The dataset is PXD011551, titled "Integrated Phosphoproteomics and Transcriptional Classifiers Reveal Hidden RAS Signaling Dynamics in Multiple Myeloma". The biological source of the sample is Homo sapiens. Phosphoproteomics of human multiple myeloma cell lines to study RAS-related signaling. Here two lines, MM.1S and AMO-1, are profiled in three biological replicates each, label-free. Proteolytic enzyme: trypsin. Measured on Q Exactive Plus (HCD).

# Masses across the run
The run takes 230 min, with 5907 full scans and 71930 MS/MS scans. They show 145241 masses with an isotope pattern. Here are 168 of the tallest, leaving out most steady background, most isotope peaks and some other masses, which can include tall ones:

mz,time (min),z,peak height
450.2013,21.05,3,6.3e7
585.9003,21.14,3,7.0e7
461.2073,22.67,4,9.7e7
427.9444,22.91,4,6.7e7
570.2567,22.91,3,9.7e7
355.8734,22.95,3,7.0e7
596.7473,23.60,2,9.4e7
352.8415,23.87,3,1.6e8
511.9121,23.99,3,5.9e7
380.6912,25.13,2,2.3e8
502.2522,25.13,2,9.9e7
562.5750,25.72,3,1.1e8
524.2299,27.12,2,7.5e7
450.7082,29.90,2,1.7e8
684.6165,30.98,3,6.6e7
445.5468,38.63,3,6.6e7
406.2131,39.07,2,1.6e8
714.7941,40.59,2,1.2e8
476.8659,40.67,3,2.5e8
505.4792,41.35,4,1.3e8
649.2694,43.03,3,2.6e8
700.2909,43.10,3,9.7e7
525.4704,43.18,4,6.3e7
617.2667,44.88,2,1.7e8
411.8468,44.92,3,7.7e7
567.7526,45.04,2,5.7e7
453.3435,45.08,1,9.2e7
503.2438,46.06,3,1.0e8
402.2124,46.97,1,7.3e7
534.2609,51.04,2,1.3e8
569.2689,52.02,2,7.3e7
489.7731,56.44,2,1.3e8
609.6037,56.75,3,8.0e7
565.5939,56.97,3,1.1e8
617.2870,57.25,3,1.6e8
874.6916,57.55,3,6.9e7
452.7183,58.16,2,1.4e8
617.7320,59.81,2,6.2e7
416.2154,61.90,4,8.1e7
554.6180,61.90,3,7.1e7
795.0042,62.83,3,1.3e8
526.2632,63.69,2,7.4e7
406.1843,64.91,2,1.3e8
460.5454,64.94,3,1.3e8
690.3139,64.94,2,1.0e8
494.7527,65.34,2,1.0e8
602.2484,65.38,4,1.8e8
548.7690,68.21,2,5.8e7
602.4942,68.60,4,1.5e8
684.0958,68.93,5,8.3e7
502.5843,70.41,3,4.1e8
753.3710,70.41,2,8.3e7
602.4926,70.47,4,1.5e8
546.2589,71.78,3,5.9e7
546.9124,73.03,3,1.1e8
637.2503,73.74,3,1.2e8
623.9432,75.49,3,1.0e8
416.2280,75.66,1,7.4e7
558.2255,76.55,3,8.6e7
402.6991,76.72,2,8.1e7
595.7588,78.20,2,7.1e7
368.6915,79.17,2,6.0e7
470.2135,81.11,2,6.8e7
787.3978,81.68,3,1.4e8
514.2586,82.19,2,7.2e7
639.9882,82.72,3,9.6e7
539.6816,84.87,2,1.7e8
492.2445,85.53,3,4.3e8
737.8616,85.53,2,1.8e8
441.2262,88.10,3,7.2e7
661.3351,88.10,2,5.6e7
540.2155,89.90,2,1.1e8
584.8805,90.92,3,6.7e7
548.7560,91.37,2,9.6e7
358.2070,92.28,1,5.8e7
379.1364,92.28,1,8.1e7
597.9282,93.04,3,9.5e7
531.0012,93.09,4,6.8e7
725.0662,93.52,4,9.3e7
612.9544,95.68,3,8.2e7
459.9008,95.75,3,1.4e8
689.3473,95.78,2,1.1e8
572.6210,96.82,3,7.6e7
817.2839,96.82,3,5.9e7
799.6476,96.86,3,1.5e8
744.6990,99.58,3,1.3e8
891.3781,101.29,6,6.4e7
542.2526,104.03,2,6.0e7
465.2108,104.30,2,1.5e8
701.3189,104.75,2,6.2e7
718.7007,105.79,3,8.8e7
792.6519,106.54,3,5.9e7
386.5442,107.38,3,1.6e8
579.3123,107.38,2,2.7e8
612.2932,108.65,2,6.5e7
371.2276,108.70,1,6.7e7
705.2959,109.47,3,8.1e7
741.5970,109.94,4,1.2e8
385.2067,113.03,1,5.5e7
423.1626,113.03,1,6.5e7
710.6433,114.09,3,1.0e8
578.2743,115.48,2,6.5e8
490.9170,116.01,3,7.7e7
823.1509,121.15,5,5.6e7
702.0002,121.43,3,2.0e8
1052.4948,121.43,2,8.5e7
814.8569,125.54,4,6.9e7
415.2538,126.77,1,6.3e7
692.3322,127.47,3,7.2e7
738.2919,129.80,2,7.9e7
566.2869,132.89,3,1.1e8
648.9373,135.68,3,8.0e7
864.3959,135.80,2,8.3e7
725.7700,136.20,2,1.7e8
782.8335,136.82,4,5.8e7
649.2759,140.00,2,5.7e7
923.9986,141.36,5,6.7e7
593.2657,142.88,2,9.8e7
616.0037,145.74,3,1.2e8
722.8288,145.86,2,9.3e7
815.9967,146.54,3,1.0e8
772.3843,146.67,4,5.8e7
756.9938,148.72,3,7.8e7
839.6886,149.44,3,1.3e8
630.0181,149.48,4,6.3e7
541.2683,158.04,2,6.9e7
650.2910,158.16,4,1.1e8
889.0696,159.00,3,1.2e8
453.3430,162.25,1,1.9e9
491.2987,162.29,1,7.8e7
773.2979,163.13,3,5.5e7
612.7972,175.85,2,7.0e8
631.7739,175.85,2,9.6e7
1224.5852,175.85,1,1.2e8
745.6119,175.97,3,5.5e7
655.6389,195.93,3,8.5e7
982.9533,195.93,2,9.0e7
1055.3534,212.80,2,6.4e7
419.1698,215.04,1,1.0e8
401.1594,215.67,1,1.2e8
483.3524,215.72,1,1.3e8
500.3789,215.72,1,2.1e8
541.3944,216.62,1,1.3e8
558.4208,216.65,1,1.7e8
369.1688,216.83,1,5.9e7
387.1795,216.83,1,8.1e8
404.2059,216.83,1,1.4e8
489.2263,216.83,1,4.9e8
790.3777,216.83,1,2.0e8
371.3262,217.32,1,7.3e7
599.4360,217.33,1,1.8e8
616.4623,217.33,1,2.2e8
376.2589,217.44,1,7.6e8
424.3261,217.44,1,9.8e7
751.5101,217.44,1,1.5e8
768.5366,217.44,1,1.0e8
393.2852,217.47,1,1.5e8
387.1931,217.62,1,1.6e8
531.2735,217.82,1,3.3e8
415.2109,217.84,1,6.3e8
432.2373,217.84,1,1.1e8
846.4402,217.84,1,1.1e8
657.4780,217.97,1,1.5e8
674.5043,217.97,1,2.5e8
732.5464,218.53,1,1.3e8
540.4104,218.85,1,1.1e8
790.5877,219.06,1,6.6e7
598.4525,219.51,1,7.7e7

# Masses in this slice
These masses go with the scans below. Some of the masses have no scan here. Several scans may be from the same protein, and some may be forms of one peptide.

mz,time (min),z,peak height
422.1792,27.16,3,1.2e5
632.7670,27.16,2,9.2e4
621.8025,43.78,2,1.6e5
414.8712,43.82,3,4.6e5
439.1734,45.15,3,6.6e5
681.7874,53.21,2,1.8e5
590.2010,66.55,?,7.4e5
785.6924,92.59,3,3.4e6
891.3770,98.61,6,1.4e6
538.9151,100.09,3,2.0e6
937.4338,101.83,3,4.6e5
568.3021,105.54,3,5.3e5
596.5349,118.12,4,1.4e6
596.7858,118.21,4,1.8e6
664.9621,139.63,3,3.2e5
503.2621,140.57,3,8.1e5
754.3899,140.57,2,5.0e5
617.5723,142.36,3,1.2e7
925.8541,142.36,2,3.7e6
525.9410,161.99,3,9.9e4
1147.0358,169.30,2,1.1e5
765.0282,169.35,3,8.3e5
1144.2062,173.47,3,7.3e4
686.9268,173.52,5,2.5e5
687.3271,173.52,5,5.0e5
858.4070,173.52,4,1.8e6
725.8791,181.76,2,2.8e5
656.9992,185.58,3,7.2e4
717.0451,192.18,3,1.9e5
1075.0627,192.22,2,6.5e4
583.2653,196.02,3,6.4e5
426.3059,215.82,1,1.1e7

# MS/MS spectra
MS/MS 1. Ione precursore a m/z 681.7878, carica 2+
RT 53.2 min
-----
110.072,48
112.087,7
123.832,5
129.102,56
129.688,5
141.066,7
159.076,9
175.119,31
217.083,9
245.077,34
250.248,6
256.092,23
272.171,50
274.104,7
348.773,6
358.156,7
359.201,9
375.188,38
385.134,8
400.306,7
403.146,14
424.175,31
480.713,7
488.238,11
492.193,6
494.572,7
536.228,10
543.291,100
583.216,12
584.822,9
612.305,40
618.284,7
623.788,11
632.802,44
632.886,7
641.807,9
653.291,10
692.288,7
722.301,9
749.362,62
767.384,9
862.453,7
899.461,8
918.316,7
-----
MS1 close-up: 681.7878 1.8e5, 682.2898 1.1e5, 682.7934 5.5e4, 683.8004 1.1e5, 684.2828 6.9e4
Best match: GTDELHS[Phospho]PSSPR
ID confidence: high, 99%
Fragment ions:
H immonium	110.072
R-NH3 immonium	112.087
b2-H2O	141.066
b2	159.076
y1	175.119
int(TD)	217.083
int(DE)	245.077
b3-H2O	256.092
y2	272.171
b3	274.104
y3	359.201
y7-H3PO4²⁺	375.188
b4-H2O	385.134
b4	403.146
y7²⁺	424.175
y8²⁺	480.713
y9-H2O²⁺	536.228
y5	543.291
y6-H3PO4	612.305
precursor-H3PO4²⁺	632.802
b6	653.291
y6-H2O	692.288
b7-H3PO4	722.301
y7-H3PO4	749.362
y8-H3PO4	862.453

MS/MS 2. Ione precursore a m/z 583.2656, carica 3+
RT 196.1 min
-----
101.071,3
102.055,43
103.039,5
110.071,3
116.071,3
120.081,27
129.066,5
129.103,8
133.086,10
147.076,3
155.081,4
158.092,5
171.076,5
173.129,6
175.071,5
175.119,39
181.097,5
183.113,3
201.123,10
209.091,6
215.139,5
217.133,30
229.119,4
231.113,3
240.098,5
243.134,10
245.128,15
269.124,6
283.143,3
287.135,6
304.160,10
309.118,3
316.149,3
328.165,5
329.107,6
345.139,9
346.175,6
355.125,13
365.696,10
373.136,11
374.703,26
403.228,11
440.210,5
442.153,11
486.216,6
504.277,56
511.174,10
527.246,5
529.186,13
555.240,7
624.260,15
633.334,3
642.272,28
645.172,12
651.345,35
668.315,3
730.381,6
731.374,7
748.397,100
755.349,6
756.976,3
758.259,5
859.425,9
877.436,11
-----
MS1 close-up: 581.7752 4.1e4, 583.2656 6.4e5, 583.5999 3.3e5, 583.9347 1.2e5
Best match: SSS[Phospho]TSDILEPFTVER
ID confidence: low, 45%
Also possible: SSST[Phospho]SDILEPFTVER - very low, 25%; SSSTS[Phospho]DILEPFTVER - very low, 25%
The peaks do not settle the modification site.
Fragment ions (first sequence):
E immonium	102.055
F immonium	120.081
a2	147.076
y1-NH3	158.092
int(TV-CO)	173.129
b2	175.071
y1	175.119
int(TV-H2O)	183.113
int(TV)	201.123
int(LE-CO)	215.139
int(PF-CO)	217.133
int(DI)	229.119
int(LE)	243.134
int(PF)	245.128
y2-NH3	287.135
y2	304.160
int(SDI)	316.149
int(PFT-H2O)	328.165
b4-H3PO4	345.139
int(PFT)	346.175
y6-H2O²⁺	365.696
y6²⁺	374.703
y3	403.228
y4	504.277
y5-H2O	633.334
b6	645.172
y5	651.345
y6-H2O	730.381
y6-NH3	731.374
y6	748.397
b7	758.259
y7-H2O	859.425
y7	877.436

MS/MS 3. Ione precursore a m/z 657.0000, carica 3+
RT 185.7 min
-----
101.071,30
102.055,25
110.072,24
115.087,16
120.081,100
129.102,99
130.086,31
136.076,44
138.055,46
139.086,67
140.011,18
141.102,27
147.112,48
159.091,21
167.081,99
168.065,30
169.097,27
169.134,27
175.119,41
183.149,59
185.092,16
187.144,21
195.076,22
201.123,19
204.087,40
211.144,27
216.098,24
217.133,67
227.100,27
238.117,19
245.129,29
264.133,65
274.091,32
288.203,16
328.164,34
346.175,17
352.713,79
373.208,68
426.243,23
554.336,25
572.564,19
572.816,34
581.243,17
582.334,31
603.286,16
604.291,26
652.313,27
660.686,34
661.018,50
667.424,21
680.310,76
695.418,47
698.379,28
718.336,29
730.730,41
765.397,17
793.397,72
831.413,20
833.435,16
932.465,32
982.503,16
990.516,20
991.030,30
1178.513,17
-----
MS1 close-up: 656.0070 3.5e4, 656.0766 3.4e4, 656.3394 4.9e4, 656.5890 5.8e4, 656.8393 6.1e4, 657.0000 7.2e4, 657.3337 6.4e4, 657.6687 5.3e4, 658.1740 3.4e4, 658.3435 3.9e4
Best match: SRS[Phospho]LGVLPFTLNSGSPEK
ID confidence: low, 50%
Also possible: S[Phospho]RSLGVLPFTLNSGSPEK - low, 50%
The peaks do not settle the modification site.
Fragment ions (first sequence):
E immonium	102.055
F immonium	120.081
y1-H2O	129.102
y1-NH3	130.086
y1	147.112
int(PFT-H2O)	328.164
int(PFT)	346.175
y3	373.208
b4-H3PO4	426.243
b5	581.243
b6-H3PO4	582.334
y6	604.291
a6	652.313
b6	680.310
b7-H3PO4	695.418
y7	718.336
a7	765.397
b7	793.397
y8	831.413
y9	932.465

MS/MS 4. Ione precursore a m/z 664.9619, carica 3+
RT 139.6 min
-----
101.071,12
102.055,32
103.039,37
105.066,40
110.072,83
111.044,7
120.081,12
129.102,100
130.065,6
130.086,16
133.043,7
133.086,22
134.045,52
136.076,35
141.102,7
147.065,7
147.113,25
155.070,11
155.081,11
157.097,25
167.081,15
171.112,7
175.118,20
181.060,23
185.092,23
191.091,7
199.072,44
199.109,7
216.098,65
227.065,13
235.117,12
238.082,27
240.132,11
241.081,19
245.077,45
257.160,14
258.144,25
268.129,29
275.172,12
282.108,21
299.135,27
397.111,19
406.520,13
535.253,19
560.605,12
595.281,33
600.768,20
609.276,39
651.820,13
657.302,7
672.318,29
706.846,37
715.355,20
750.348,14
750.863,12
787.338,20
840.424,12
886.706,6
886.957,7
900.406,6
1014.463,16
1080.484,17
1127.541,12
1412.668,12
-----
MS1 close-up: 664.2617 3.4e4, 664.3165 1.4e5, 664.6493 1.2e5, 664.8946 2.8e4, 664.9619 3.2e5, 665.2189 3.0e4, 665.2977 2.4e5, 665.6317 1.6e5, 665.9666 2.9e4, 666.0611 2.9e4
Best match: SQT[Phospho]PSPSTLNIDHMEQK
ID confidence: fairly high, 95%
Fragment ions:
Q immonium	101.071
E immonium	102.055
H immonium	110.072
y1-H2O	129.102
y1-NH3	130.086
y1	147.113
b2-NH3	199.072
b2	216.098
y2-H2O	257.160
y2-NH3	258.144
y4²⁺	268.129
y2	275.172
b3-H3PO4	299.135
b3	397.111
y4	535.253
y5	672.318
y12²⁺	706.846
y13²⁺	750.348
y6	787.338
y8	1014.463
y9	1127.541
y12	1412.668

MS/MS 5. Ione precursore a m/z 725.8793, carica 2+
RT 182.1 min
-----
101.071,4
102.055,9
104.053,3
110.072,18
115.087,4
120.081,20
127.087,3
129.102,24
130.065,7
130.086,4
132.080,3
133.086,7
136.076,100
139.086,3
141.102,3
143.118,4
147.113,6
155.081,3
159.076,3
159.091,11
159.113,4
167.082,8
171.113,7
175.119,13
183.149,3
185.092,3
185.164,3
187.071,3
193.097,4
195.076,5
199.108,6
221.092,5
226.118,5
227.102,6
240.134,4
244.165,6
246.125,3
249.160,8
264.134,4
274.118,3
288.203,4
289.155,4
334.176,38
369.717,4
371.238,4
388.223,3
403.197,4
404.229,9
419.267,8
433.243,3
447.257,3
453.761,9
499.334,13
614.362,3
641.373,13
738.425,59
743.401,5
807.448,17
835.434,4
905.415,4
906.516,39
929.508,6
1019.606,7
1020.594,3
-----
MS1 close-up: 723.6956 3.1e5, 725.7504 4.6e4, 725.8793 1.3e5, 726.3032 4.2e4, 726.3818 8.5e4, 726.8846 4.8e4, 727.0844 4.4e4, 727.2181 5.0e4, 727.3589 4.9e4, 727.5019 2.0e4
Best match: LGYLVS[Phospho]PPQQIR
ID confidence: high, 99%
Fragment ions:
Q immonium	101.071
Y immonium	136.076
a2	143.118
b2	171.113
y1	175.119
int(GY-CO)	193.097
int(GY)	221.092
int(PQ)	226.118
y2	288.203
b3	334.176
y6²⁺	369.717
y7-H3PO4²⁺	404.229
a4	419.267
int(GYLV)	433.243
b4	447.257
y8-H3PO4²⁺	453.761
y5	641.373
y6	738.425
y7-H3PO4	807.448
y7	905.415
y8-H3PO4	906.516
y9-H3PO4	1019.606

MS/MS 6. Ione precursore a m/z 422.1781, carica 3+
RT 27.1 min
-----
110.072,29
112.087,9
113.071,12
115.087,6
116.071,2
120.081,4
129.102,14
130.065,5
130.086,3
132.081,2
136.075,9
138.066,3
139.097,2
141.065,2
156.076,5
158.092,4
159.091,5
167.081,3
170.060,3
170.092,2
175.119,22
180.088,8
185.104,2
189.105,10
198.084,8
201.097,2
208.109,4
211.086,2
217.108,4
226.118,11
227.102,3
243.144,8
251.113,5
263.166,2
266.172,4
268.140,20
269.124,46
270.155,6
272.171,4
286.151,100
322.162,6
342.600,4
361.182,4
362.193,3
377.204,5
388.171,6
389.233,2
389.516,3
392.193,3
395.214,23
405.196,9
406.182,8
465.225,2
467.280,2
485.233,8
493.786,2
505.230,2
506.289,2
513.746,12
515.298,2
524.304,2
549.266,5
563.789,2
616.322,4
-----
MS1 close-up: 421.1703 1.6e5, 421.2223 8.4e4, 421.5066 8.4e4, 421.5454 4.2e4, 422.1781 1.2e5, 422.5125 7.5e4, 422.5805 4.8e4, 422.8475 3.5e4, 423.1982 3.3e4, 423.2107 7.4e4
Best match: S[Phospho]AGWREHGER
ID confidence: high, 99%
Fragment ions:
H immonium	110.072
R-NH3 immonium	112.087
b2-H3PO4	141.065
y1-NH3	158.092
W immonium	159.091
y1	175.119
b3-H3PO4	198.084
y2-H2O	286.151
y3	361.182
precursor-H3PO4³⁺	389.516
y6²⁺	392.193
y7²⁺	485.233
y8-NH3²⁺	505.230
y8²⁺	513.746
y9²⁺	549.266

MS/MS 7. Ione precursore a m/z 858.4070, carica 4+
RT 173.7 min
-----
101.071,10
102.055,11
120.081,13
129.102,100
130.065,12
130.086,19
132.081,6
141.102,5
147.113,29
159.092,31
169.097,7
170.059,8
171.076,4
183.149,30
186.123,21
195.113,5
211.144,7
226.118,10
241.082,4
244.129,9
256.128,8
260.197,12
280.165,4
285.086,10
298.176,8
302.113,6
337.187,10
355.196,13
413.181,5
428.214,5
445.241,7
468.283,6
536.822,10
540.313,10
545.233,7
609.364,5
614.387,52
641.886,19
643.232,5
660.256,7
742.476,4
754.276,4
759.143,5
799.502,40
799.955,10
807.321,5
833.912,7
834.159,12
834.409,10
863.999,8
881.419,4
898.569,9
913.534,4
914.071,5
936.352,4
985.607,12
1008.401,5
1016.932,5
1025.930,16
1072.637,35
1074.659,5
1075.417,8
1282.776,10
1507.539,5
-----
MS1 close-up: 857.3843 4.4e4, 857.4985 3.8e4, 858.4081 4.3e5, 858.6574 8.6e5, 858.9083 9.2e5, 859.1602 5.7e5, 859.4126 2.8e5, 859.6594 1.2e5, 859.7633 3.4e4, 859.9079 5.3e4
Best match: WDKDDFES[Phospho]EEEDVKSTQPISSVGKPASVIK
ID confidence: high, 99%
Fragment ions:
Q immonium	101.071
E immonium	102.055
F immonium	120.081
y1-H2O	129.102
y1-NH3	130.086
int(PA-CO)	141.102
y1	147.113
W immonium	159.092
int(PA)	169.097
int(PI-CO)	183.149
int(GK)	186.123
int(PI)	211.144
int(QP)	226.118
int(DK)	244.129
int(PAS)	256.128
y2	260.197
int(PIS-H2O)	280.165
int(PIS)	298.176
b2	302.113
int(PASV)	355.196
b3-NH3	413.181
int(KSTQ)	445.241
int(PASVI)	468.283
y11²⁺	536.822
b4	545.233
y18³⁺	609.364
y6	614.387
y13²⁺	641.886
b5-NH3	643.232
b5	660.256
y7	742.476
b12-H3PO4²⁺	754.276
y8	799.502
y16²⁺	799.955
b6	807.321
precursor-H3PO4⁴⁺	833.912
precursor-H3PO4⁴⁺ iso1	834.159
precursor-H3PO4⁴⁺ iso2	834.409
y17²⁺	863.999
y9	898.569
y18²⁺	913.534
y10	985.607
b17-H3PO4²⁺	1025.930
y11	1072.637
y13	1282.776
b12-H3PO4	1507.539

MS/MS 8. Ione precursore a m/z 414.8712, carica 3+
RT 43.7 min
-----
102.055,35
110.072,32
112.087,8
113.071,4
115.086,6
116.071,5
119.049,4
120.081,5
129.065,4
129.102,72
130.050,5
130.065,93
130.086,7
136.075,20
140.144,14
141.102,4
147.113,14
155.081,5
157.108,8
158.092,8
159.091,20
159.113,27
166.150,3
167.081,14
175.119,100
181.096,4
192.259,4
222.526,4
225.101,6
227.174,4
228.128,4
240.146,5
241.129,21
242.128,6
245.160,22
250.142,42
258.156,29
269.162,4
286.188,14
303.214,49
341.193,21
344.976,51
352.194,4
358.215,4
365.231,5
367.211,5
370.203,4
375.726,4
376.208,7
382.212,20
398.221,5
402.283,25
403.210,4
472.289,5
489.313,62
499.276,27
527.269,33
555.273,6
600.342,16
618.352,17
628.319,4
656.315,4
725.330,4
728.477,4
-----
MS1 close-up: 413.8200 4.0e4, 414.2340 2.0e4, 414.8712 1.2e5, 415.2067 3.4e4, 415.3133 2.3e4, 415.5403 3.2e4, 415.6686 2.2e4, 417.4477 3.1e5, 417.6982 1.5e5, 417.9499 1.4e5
Best match: TRT[Phospho]WESVKR
ID confidence: high, 98%
Fragment ions:
E immonium	102.055
R-NH3 immonium	112.087
y1-H2O	157.108
y1-NH3	158.092
W immonium	159.091
y1	175.119
b2-H2O	240.146
b2-NH3	241.129
y4²⁺	245.160
b2	258.156
y2-NH3	286.188
y2	303.214
b3-H3PO4	341.193
precursor-H3PO4³⁺	382.212
y3	402.283
y4-NH3	472.289
y4	489.313
b4-H3PO4	527.269
y5-H2O	600.342
y5	618.352
b5-H3PO4	656.315

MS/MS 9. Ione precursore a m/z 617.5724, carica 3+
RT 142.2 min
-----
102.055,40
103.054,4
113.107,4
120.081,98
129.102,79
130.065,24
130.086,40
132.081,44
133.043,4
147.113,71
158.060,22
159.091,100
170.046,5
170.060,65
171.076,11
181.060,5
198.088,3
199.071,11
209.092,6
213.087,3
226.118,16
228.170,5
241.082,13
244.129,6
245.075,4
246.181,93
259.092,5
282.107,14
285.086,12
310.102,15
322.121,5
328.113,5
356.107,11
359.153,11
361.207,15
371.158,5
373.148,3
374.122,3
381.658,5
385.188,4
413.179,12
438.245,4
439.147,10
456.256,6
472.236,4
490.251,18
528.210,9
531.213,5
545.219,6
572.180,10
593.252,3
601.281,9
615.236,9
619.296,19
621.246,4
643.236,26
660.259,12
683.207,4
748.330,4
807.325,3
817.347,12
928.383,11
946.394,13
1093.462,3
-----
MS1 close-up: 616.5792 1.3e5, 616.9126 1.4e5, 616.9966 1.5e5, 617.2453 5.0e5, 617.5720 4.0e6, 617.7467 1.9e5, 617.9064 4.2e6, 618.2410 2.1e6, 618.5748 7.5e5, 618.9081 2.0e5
Against scan 7, this peptide measures about 1579.90 Da lighter. Recurring here: scan 7's b5, b6 and y1.
Best match: WDKDDFES[Phospho]EEEDVK
ID confidence: high, 99%
Fragment ions:
E immonium	102.055
F immonium	120.081
y1-H2O	129.102
y1-NH3	130.086
y1	147.113
W immonium	159.091
y2-H2O	228.170
int(EE-H2O)	241.082
int(DK)	244.129
int(ED)	245.075
y2	246.181
int(EE)	259.092
b5-NH3²⁺	322.121
int(DKD)	359.153
y3	361.207
b3-NH3	413.179
y4-H2O	472.236
y4	490.251
b4-NH3	528.210
y5-H2O	601.281
y5	619.296
b5-NH3	643.236
b5	660.259
y6	748.330
b6	807.325
y7-H3PO4	817.347
y8-H3PO4	946.394
y9-H3PO4	1093.462

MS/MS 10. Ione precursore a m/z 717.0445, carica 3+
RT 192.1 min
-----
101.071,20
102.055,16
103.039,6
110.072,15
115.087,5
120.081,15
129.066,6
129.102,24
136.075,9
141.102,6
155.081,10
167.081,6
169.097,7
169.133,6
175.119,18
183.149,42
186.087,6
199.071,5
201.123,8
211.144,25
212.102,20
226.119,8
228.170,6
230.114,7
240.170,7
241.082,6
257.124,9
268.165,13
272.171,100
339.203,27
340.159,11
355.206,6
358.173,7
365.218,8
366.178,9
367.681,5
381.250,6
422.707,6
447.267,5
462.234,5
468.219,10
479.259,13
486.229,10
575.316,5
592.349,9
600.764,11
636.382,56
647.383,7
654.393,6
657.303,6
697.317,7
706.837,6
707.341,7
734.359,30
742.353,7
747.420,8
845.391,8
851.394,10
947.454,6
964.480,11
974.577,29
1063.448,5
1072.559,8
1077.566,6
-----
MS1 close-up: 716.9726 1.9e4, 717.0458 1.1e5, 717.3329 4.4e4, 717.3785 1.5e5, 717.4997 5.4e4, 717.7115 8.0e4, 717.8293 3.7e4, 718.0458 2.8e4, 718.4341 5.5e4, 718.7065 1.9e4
Best match: AGQTQPNPGILPIQPALT[Phospho]PR
ID confidence: high, 99%
Fragment ions:
a2	101.071
b2	129.066
int(PA-CO)	141.102
int(PG)	155.081
int(PA)	169.097
y1	175.119
int(LP-CO)	183.149
int(GQ)	186.087
int(LP)	211.144
int(PN)	212.102
int(QP)	226.119
int(QT)	230.114
b3	257.124
int(PGI)	268.165
y2	272.171
int(PIQ)	339.203
b4-H2O	340.159
y3-H3PO4	355.206
b4	358.173
int(PNPG)	366.178
y6²⁺	367.681
int(PGIL)	381.250
y7-H2O²⁺	422.707
b5-H2O	468.219
int(PNPGI)	479.259
b5	486.229
y6-H3PO4	636.382
b7	697.317
y6	734.359
y7-NH3	845.391
b9	851.394
b10-NH3	947.454
b10	964.480
y9-H3PO4	974.577
y9	1072.559
b11	1077.566

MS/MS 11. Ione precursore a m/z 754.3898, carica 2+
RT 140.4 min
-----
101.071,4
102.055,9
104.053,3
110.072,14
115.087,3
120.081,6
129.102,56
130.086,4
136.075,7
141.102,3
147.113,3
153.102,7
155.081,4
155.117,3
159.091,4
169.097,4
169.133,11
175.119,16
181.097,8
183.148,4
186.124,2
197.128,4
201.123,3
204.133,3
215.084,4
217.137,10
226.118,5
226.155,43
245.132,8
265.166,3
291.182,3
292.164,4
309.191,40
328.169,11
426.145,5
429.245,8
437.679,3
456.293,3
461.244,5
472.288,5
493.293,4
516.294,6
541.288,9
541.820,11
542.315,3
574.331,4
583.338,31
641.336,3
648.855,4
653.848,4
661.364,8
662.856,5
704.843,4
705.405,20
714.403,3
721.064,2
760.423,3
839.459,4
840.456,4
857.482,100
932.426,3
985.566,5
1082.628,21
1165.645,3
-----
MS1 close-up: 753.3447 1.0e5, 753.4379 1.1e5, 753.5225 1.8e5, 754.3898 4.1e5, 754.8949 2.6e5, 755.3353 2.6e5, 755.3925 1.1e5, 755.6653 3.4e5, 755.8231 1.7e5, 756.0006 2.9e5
Best match: LMT[Phospho]PKPVSIATNR
ID confidence: high, 99%
Fragment ions:
M immonium	104.053
int(PV-CO)	169.133
y1	175.119
int(PV)	197.128
int(SI)	201.123
a2	217.137
int(PK)	226.155
b2	245.132
b3-H3PO4	328.169
b3	426.145
y8²⁺	429.245
y4	461.244
y9²⁺	493.293
y10²⁺	541.820
y5	574.331
y11-H3PO4²⁺	583.338
y12-H3PO4²⁺	648.855
y6	661.364
precursor-H3PO4²⁺	705.405
y7	760.423
y8-NH3	840.456
y8	857.482
y9	985.566
y10	1082.628

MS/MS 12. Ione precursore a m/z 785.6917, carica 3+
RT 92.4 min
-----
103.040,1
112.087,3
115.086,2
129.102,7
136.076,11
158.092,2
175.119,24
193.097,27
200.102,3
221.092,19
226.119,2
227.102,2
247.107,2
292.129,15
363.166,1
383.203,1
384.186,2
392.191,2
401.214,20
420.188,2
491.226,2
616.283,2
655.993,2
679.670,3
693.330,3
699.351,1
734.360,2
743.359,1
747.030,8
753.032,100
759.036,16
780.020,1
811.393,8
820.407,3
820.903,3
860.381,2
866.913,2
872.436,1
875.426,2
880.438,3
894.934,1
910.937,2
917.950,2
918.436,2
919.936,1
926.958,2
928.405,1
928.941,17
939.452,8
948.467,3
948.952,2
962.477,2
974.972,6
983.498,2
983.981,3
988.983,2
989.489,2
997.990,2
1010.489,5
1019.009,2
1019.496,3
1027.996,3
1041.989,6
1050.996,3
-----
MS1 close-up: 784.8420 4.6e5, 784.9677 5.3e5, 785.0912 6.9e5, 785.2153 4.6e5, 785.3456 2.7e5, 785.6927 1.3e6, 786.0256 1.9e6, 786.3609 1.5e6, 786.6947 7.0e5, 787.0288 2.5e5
Best match: GYAAGAQPRPSANRENFS[Phospho]PER
ID confidence: high, 99%
Fragment ions:
R-NH3 immonium	112.087
Y immonium	136.076
y1-NH3	158.092
y1	175.119
a2	193.097
int(AQ)	200.102
b2	221.092
int(QP)	226.119
int(PE)	227.102
b3	292.129
b4	363.166
y3-H2O	383.203
y3-NH3	384.186
a5	392.191
y3	401.214
b5	420.188
b6	491.226
y12-H3PO4²⁺	693.330
b14²⁺	699.351
precursor-H3PO4³⁺	753.032
precursor-NH3³⁺	780.020
b16²⁺	820.903
y7-H3PO4	860.381
b9	872.436
b18-H3PO4²⁺	928.941
y19-H3PO4²⁺	1019.009
b20-H3PO4²⁺	1041.989

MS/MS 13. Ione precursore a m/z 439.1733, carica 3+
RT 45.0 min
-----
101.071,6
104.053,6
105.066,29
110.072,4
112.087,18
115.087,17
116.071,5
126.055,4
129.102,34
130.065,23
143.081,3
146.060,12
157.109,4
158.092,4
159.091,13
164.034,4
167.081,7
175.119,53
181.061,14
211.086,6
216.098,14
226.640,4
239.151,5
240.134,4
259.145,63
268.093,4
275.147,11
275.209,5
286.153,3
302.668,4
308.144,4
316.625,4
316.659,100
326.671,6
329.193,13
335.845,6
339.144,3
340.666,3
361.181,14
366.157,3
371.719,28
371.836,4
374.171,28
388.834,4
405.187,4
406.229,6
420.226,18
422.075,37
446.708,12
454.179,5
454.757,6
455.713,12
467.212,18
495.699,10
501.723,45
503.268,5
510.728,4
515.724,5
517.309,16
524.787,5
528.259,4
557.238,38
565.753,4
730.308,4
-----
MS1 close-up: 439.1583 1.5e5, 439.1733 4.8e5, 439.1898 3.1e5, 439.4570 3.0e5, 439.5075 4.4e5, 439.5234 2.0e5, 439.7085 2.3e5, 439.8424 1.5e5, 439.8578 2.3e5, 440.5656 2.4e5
Best match: SQS[Phospho]WDDRGER
ID confidence: high, 99%
Fragment ions:
Q immonium	101.071
R-NH3 immonium	112.087
y1-H2O	157.109
y1-NH3	158.092
W immonium	159.091
y1	175.119
b2	216.098
y4²⁺	259.145
y2-H2O	286.153
y5-NH3²⁺	308.144
y5²⁺	316.659
y3	361.181
y6²⁺	374.171
y7²⁺	467.212
y8-H3PO4²⁺	501.723
y9-H3PO4²⁺	565.753
y6-NH3	730.308

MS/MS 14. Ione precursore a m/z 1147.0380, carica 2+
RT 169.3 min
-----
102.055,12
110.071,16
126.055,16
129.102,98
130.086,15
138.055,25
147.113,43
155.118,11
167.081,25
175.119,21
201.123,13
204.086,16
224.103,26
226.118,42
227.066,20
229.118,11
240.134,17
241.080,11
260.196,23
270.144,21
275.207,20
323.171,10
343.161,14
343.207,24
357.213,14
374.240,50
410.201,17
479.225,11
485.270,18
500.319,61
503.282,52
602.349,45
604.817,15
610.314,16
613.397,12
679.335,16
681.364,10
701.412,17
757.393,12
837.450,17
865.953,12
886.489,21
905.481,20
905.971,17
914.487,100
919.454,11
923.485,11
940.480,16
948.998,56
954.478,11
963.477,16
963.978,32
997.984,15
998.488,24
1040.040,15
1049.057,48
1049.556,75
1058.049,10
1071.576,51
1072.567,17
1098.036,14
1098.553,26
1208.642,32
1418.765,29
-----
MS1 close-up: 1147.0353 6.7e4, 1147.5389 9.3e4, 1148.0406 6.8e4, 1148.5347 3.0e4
Best match: TVS[Phospho]PGSVS[Phospho]PIHGQGQVVENLK
ID confidence: fairly high, 95%
Fragment ions:
E immonium	102.055
H immonium	110.071
y1-H2O	129.102
y1-NH3	130.086
y1	147.113
b2	201.123
int(VE)	229.118
y2	260.196
b3-H3PO4	270.144
int(VEN)	343.161
y3-NH3	357.213
y3	374.240
y4-H2O	485.270
y4	503.282
y5	602.349
y11²⁺	604.817
b7-H3PO4	610.314
y6	701.412
y16-H3PO4²⁺	837.450
y17-H3PO4²⁺	865.953
y8	886.489
y18-H3PO4²⁺	914.487
y18-H2O²⁺	954.478
y18²⁺	963.477
y18²⁺ iso1	963.978
y19-H3PO4²⁺	997.984
y19-H3PO4²⁺ iso1	998.488
y10	1071.576
precursor-H3PO4²⁺	1098.036
y11	1208.642
y13	1418.765

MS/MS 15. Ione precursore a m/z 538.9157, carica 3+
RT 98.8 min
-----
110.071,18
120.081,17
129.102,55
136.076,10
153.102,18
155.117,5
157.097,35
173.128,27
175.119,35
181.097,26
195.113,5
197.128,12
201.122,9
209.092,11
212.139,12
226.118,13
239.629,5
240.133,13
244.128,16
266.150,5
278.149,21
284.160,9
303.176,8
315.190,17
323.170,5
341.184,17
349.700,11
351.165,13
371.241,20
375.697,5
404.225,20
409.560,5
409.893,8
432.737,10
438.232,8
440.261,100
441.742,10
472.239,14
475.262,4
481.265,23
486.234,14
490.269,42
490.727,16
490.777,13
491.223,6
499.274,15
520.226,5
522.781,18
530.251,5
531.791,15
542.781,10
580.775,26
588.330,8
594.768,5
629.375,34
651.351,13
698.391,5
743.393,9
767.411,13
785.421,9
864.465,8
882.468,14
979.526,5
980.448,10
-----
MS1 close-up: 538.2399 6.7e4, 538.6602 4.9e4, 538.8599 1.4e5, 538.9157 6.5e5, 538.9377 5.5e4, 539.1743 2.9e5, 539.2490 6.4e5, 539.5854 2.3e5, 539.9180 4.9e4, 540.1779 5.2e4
Best match: VGSLT[Phospho]PPSS[Phospho]PKTQR
ID confidence: fairly high, 95%
Fragment ions:
a2	129.102
b2	157.097
y1	175.119
b3-H2O	226.118
b3	244.128
y2	303.176
y5²⁺	315.190
y6-H3PO4²⁺	349.700
y3	404.225
y8-H3PO4²⁺	441.742
y9-H3PO4²⁺	490.269
y8²⁺	490.727
y9-H2O²⁺	530.251
y10-H3PO4²⁺	580.775
y5	629.375
y6-H3PO4	698.391
y7-H3PO4	785.421
y8-H3PO4	882.468
y9-H3PO4	979.526
y8	980.448

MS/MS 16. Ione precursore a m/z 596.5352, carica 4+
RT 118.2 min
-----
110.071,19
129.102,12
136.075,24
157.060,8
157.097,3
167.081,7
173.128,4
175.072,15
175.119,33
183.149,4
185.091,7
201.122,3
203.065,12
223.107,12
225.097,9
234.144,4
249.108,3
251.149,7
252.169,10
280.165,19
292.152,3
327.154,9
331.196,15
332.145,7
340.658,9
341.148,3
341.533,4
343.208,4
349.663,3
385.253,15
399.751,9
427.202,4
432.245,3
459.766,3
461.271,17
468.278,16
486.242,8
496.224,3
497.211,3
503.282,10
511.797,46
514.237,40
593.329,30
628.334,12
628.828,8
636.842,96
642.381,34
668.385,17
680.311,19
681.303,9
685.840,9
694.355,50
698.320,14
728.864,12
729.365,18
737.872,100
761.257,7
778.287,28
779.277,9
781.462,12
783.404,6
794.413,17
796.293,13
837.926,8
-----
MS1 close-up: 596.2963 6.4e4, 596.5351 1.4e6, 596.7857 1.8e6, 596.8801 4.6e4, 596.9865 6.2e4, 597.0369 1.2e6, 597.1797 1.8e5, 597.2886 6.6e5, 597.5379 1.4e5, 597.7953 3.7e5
Best match: NSRSS[Phospho]PSLSDSYSHLSGRPIR
ID confidence: low, 60%
Also possible: NSRS[Phospho]SPSLSDSYSHLSGRPIR - very low, 20%; NS[Phospho]RSSPSLSDSYSHLSGRPIR - very low, 15%
The peaks do not settle the modification site.
Fragment ions (first sequence):
H immonium	110.071
Y immonium	136.075
int(PS-CO)	157.097
int(PS-H2O)	167.081
int(SL-CO)	173.128
int(SD-CO)	175.072
y1	175.119
int(PS)	185.091
int(SL)	201.122
int(SD)	203.065
int(SH)	225.097
int(HL)	251.149
y9³⁺	341.533
y6²⁺	343.208
b7-H3PO4²⁺	349.663
y3	385.253
y7²⁺	399.751
b4-H2O	427.202
y8-NH3²⁺	459.766
y8²⁺	468.278
y9-NH3²⁺	503.282
y9²⁺	511.797
b5-H3PO4	514.237
y10²⁺	593.329
y11-NH3²⁺	628.334
y11²⁺	636.842
y6-NH3	668.385
y12-NH3²⁺	685.840
y12²⁺	694.355
b7-H3PO4	698.320
y13-H2O²⁺	728.864
y13-NH3²⁺	729.365
y13²⁺	737.872
b7-H2O	778.287
b7-NH3	779.277
y7-NH3	781.462
y14²⁺	794.413
b7	796.293
y15²⁺	837.926

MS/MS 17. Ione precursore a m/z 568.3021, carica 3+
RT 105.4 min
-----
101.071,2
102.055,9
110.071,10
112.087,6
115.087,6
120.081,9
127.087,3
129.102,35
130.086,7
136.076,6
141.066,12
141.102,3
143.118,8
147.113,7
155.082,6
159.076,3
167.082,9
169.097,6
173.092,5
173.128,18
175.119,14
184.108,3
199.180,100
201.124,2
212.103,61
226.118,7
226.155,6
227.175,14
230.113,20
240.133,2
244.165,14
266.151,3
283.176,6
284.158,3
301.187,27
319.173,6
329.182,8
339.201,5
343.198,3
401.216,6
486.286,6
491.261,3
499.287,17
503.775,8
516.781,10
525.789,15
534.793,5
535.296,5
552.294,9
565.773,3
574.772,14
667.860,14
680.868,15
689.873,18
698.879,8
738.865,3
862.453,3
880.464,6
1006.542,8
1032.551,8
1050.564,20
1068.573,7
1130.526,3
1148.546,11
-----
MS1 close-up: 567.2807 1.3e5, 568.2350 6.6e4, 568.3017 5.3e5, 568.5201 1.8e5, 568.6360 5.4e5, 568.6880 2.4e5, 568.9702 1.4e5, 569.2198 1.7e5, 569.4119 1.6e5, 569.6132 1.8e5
Best match: LIGTAVPQRTS[Phospho]PTGPK
ID confidence: medium, 80%
Also possible: LIGTAVPQRT[Phospho]SPTGPK - very low, 5%
The peaks do not settle the modification site.
Fragment ions (first sequence):
Q immonium	101.071
R-NH3 immonium	112.087
y1-H2O	129.102
y1-NH3	130.086
y1	147.113
a2	199.180
int(GTA-H2O)	212.103
y2-H2O	226.155
b2	227.175
int(GTA)	230.113
y2	244.165
y3-H2O	283.176
y3-NH3	284.158
y3	301.187
int(GTAV)	329.182
int(IGTA)	343.198
y5	499.287
y10-H3PO4²⁺	525.789
y10-H2O²⁺	565.773
y10²⁺	574.772
y14-H3PO4²⁺	689.873
y14²⁺	738.865
y10-H3PO4	1050.564
y10-H2O	1130.526
y10	1148.546

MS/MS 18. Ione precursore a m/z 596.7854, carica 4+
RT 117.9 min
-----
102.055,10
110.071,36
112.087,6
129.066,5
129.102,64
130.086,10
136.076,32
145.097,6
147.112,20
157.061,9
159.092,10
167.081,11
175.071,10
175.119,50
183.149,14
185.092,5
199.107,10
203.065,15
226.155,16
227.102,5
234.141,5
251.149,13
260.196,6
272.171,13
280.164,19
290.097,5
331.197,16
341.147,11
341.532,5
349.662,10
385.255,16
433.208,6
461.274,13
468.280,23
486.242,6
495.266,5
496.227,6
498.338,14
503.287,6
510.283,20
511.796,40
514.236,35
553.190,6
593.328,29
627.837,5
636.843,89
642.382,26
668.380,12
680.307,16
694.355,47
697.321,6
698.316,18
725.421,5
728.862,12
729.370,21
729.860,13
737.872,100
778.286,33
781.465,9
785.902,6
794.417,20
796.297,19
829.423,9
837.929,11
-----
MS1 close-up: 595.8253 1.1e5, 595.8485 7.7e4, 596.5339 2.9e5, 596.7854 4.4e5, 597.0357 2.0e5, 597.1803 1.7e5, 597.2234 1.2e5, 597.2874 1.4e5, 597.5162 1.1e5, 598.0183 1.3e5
Best match: NSRSS[Phospho]PSLSDSYSHLSGRPIR selected as M+1
ID confidence: low, 60%
Also possible: NSRS[Phospho]SPSLSDSYSHLSGRPIR selected as M+1 - very low, 20%; NS[Phospho]RSSPSLSDSYSHLSGRPIR selected as M+1 - very low, 15%
The peaks do not settle the modification site.
Fragment ions (first sequence):
H immonium	110.071
R-NH3 immonium	112.087
Y immonium	136.076
int(PS-H2O)	167.081
int(SD-CO)	175.071
y1	175.119
int(PS)	185.092
int(SD)	203.065
int(HL)	251.149
int(SDS)	290.097
y9³⁺	341.532
b7-H3PO4²⁺	349.662
y3	385.255
y8²⁺	468.280
y9-NH3²⁺	503.287
y9²⁺	511.796
b5-H3PO4	514.236
y10²⁺	593.328
y11-H2O²⁺	627.837
y11²⁺	636.843
y6-NH3	668.380
y12²⁺	694.355
b7-H3PO4	698.316
y13-H2O²⁺	728.862
y13-H2O²⁺ iso1	729.370
y13²⁺	737.872
b7-H2O	778.286
y7-NH3	781.465
y14-NH3²⁺	785.902
y14²⁺	794.417
b7	796.297
y15-NH3²⁺	829.423
y15²⁺	837.929

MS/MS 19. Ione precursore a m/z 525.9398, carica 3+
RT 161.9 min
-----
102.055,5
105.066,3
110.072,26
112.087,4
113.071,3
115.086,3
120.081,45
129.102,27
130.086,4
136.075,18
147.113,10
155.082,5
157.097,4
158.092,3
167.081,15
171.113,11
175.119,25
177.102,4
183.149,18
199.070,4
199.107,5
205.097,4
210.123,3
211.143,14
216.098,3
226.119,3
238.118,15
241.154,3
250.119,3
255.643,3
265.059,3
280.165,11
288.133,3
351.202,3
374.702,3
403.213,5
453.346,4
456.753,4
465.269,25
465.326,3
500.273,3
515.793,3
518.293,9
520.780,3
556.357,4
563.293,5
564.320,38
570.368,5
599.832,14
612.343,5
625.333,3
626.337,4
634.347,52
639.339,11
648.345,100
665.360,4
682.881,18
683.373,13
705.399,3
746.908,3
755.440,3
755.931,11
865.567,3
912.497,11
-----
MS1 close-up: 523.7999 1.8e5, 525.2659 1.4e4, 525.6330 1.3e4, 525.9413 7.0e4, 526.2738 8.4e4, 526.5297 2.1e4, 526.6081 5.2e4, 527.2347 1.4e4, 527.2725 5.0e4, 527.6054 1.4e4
Best match: LPS[Phospho]APTPLRPGFSR
ID confidence: high, 99%
Fragment ions:
R-NH3 immonium	112.087
F immonium	120.081
int(PG)	155.082
y1-NH3	158.092
int(PT-CO)	171.113
y1	175.119
int(GF-CO)	177.102
a2	183.149
int(PT)	199.107
int(GF)	205.097
b2	211.143
int(PS[Phospho])	265.059
b3-H3PO4	280.165
b4-H3PO4	351.202
y8-NH3²⁺	456.753
y8²⁺	465.269
y9²⁺	515.793
y5	563.293
y10²⁺	564.320
y11²⁺	599.832
y12-H3PO4²⁺	634.347
y13-H3PO4²⁺	682.881
y8-NH3	912.497

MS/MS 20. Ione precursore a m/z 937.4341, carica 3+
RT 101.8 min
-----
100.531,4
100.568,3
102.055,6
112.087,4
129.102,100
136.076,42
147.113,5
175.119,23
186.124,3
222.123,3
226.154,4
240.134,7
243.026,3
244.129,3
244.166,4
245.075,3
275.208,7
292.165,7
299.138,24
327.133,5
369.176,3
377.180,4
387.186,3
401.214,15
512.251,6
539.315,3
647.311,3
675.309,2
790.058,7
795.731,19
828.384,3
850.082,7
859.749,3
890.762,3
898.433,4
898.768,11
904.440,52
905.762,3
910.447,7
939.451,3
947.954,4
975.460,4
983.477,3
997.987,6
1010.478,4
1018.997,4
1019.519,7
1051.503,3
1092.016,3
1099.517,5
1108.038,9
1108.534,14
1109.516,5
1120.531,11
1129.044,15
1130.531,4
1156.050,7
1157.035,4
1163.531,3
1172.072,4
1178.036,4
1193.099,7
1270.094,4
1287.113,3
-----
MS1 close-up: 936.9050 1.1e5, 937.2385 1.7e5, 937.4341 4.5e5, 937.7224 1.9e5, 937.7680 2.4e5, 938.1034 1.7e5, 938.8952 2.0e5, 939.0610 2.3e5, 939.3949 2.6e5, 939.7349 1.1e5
Best match: YYKGYAAGAQPRPSANRENFS[Phospho]PER selected as M+1
ID confidence: fairly high, 90%
Fragment ions:
E immonium	102.055
R-NH3 immonium	112.087
Y immonium	136.076
y1	175.119
a2	299.138
b2	327.133
y3	401.214
b4	512.251
b5	675.309
precursor-H3PO4³⁺	904.440
y18-H3PO4²⁺	983.477
y19-H3PO4²⁺	1018.997
y21-H3PO4²⁺	1129.044
y9-H3PO4	1130.531
b21-H3PO4²⁺	1156.050
y21²⁺	1178.036
y22-H3PO4²⁺	1193.099

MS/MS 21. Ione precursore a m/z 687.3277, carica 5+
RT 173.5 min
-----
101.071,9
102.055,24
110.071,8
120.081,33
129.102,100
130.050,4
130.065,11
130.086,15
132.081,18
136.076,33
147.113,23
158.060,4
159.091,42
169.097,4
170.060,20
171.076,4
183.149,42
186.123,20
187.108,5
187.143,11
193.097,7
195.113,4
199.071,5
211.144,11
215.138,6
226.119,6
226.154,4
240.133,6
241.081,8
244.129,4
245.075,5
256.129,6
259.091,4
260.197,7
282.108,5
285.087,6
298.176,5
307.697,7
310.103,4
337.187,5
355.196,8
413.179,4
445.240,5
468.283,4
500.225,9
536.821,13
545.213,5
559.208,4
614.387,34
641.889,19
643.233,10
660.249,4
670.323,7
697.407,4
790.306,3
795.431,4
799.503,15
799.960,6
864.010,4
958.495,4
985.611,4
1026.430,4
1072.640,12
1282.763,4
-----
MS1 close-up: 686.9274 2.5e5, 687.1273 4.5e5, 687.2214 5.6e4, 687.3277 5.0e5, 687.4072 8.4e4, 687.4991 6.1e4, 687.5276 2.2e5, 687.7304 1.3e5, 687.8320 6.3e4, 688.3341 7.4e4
Best match: WDKDDFES[Phospho]EEEDVKSTQPISSVGKPASVIK selected as M+2
ID confidence: fairly high, 85%
Fragment ions:
Q immonium	101.071
E immonium	102.055
F immonium	120.081
y1-H2O	129.102
y1-NH3	130.086
y1	147.113
W immonium	159.091
y4-NH3²⁺	215.138
int(SVG-H2O)	226.119
int(SVG)	244.129
int(PAS)	256.129
y2	260.197
int(PIS)	298.176
y6²⁺	307.697
int(PASV)	355.196
b3-NH3	413.179
int(KSTQ)	445.240
int(PASVI)	468.283
y11²⁺	536.821
y6	614.387
y13²⁺	641.889
b5-NH3	643.233
y14-NH3²⁺	697.407
b6-NH3	790.306
y8	799.503
y16²⁺	799.960
y17²⁺	864.010
y10	985.611
y11	1072.640
y13	1282.763

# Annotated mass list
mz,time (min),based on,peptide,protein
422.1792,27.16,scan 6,S[Phospho]AGWREHGER,GIGYF1
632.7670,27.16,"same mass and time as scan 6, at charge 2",S[Phospho]AGWREHGER,GIGYF1
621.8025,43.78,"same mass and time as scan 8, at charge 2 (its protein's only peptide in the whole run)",TRT[Phospho]WESVKR,NUDT5 (rests on one peptide)
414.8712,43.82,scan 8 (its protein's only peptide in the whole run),TRT[Phospho]WESVKR,NUDT5 (rests on one peptide)
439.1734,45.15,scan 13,SQS[Phospho]WDDRGER,GIGYF1
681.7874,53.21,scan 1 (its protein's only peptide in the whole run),GTDELHS[Phospho]PSSPR,TP53INP1 (rests on one peptide)
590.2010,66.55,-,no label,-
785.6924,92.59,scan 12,GYAAGAQPRPSANRENFS[Phospho]PER,RBBP6
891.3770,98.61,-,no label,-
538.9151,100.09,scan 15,VGSLT[Phospho]PPSS[Phospho]PKTQR,AAK1
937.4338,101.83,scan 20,YYKGYAAGAQPRPSANRENFS[Phospho]PER selected as M+1,RBBP6
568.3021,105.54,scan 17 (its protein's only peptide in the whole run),LIGTAVPQRTS[Phospho]PTGPK (site uncertain),MAPRE3 (rests on one peptide)
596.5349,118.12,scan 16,NSRSS[Phospho]PSLSDSYSHLSGRPIR (site uncertain),GIGYF1
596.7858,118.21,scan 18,NSRSS[Phospho]PSLSDSYSHLSGRPIR selected as M+1 (site uncertain),GIGYF1
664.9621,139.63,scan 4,SQT[Phospho]PSPSTLNIDHMEQK,RALGAPA1
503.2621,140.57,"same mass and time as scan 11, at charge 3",LMT[Phospho]PKPVSIATNR,NUP153
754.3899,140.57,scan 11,LMT[Phospho]PKPVSIATNR,NUP153
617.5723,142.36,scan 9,WDKDDFES[Phospho]EEEDVK,RBBP6
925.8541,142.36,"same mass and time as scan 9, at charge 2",WDKDDFES[Phospho]EEEDVK,RBBP6
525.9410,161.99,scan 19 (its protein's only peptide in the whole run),LPS[Phospho]APTPLRPGFSR,CASKIN2 (rests on one peptide)
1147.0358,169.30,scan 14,TVS[Phospho]PGSVS[Phospho]PIHGQGQVVENLK,ITSN2
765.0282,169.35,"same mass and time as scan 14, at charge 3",TVS[Phospho]PGSVS[Phospho]PIHGQGQVVENLK,ITSN2
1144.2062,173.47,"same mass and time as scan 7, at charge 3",WDKDDFES[Phospho]EEEDVKSTQPISSVGKPASVIK,RBBP6
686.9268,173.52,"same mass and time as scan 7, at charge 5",WDKDDFES[Phospho]EEEDVKSTQPISSVGKPASVIK,RBBP6
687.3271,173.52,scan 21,WDKDDFES[Phospho]EEEDVKSTQPISSVGKPASVIK selected as M+2,RBBP6
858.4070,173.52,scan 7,WDKDDFES[Phospho]EEEDVKSTQPISSVGKPASVIK,RBBP6
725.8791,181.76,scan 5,LGYLVS[Phospho]PPQQIR,RBBP6
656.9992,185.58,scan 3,SRS[Phospho]LGVLPFTLNSGSPEK (site uncertain),NCAPD3
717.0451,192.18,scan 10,AGQTQPNPGILPIQPALT[Phospho]PR,AAK1
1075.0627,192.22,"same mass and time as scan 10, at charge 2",AGQTQPNPGILPIQPALT[Phospho]PR,AAK1
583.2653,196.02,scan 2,SSS[Phospho]TSDILEPFTVER (site uncertain),RALGAPA1
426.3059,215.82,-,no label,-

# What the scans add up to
- Scans 2 and 4: 2 peptides of Ral GTPase-activating protein subunit alpha-1 (RALGAPA1, Q6GYQ0). These scans cover residues 795-809 and 1000-1016 of its 2036 residues.
- Scans 5, 7, 9, 12, 20 and 21: 5 peptides of E3 ubiquitin-protein ligase RBBP6 (RBBP6, Q7Z6E9). These scans cover residues 511-522, 841-864 and 1321-1350 of its 1792 residues.
- Scans 6, 13, 16 and 18: 3 peptides of GRB10-interacting GYF protein 1 (GIGYF1, O75420). These scans cover residues 155-164, 237-246 and 859-879 of its 1035 residues.
- Scans 10 and 15: 2 peptides of AP2-associated protein kinase 1 (AAK1, Q2M2I8). These scans cover residues 372-391 and 616-629 of its 961 residues.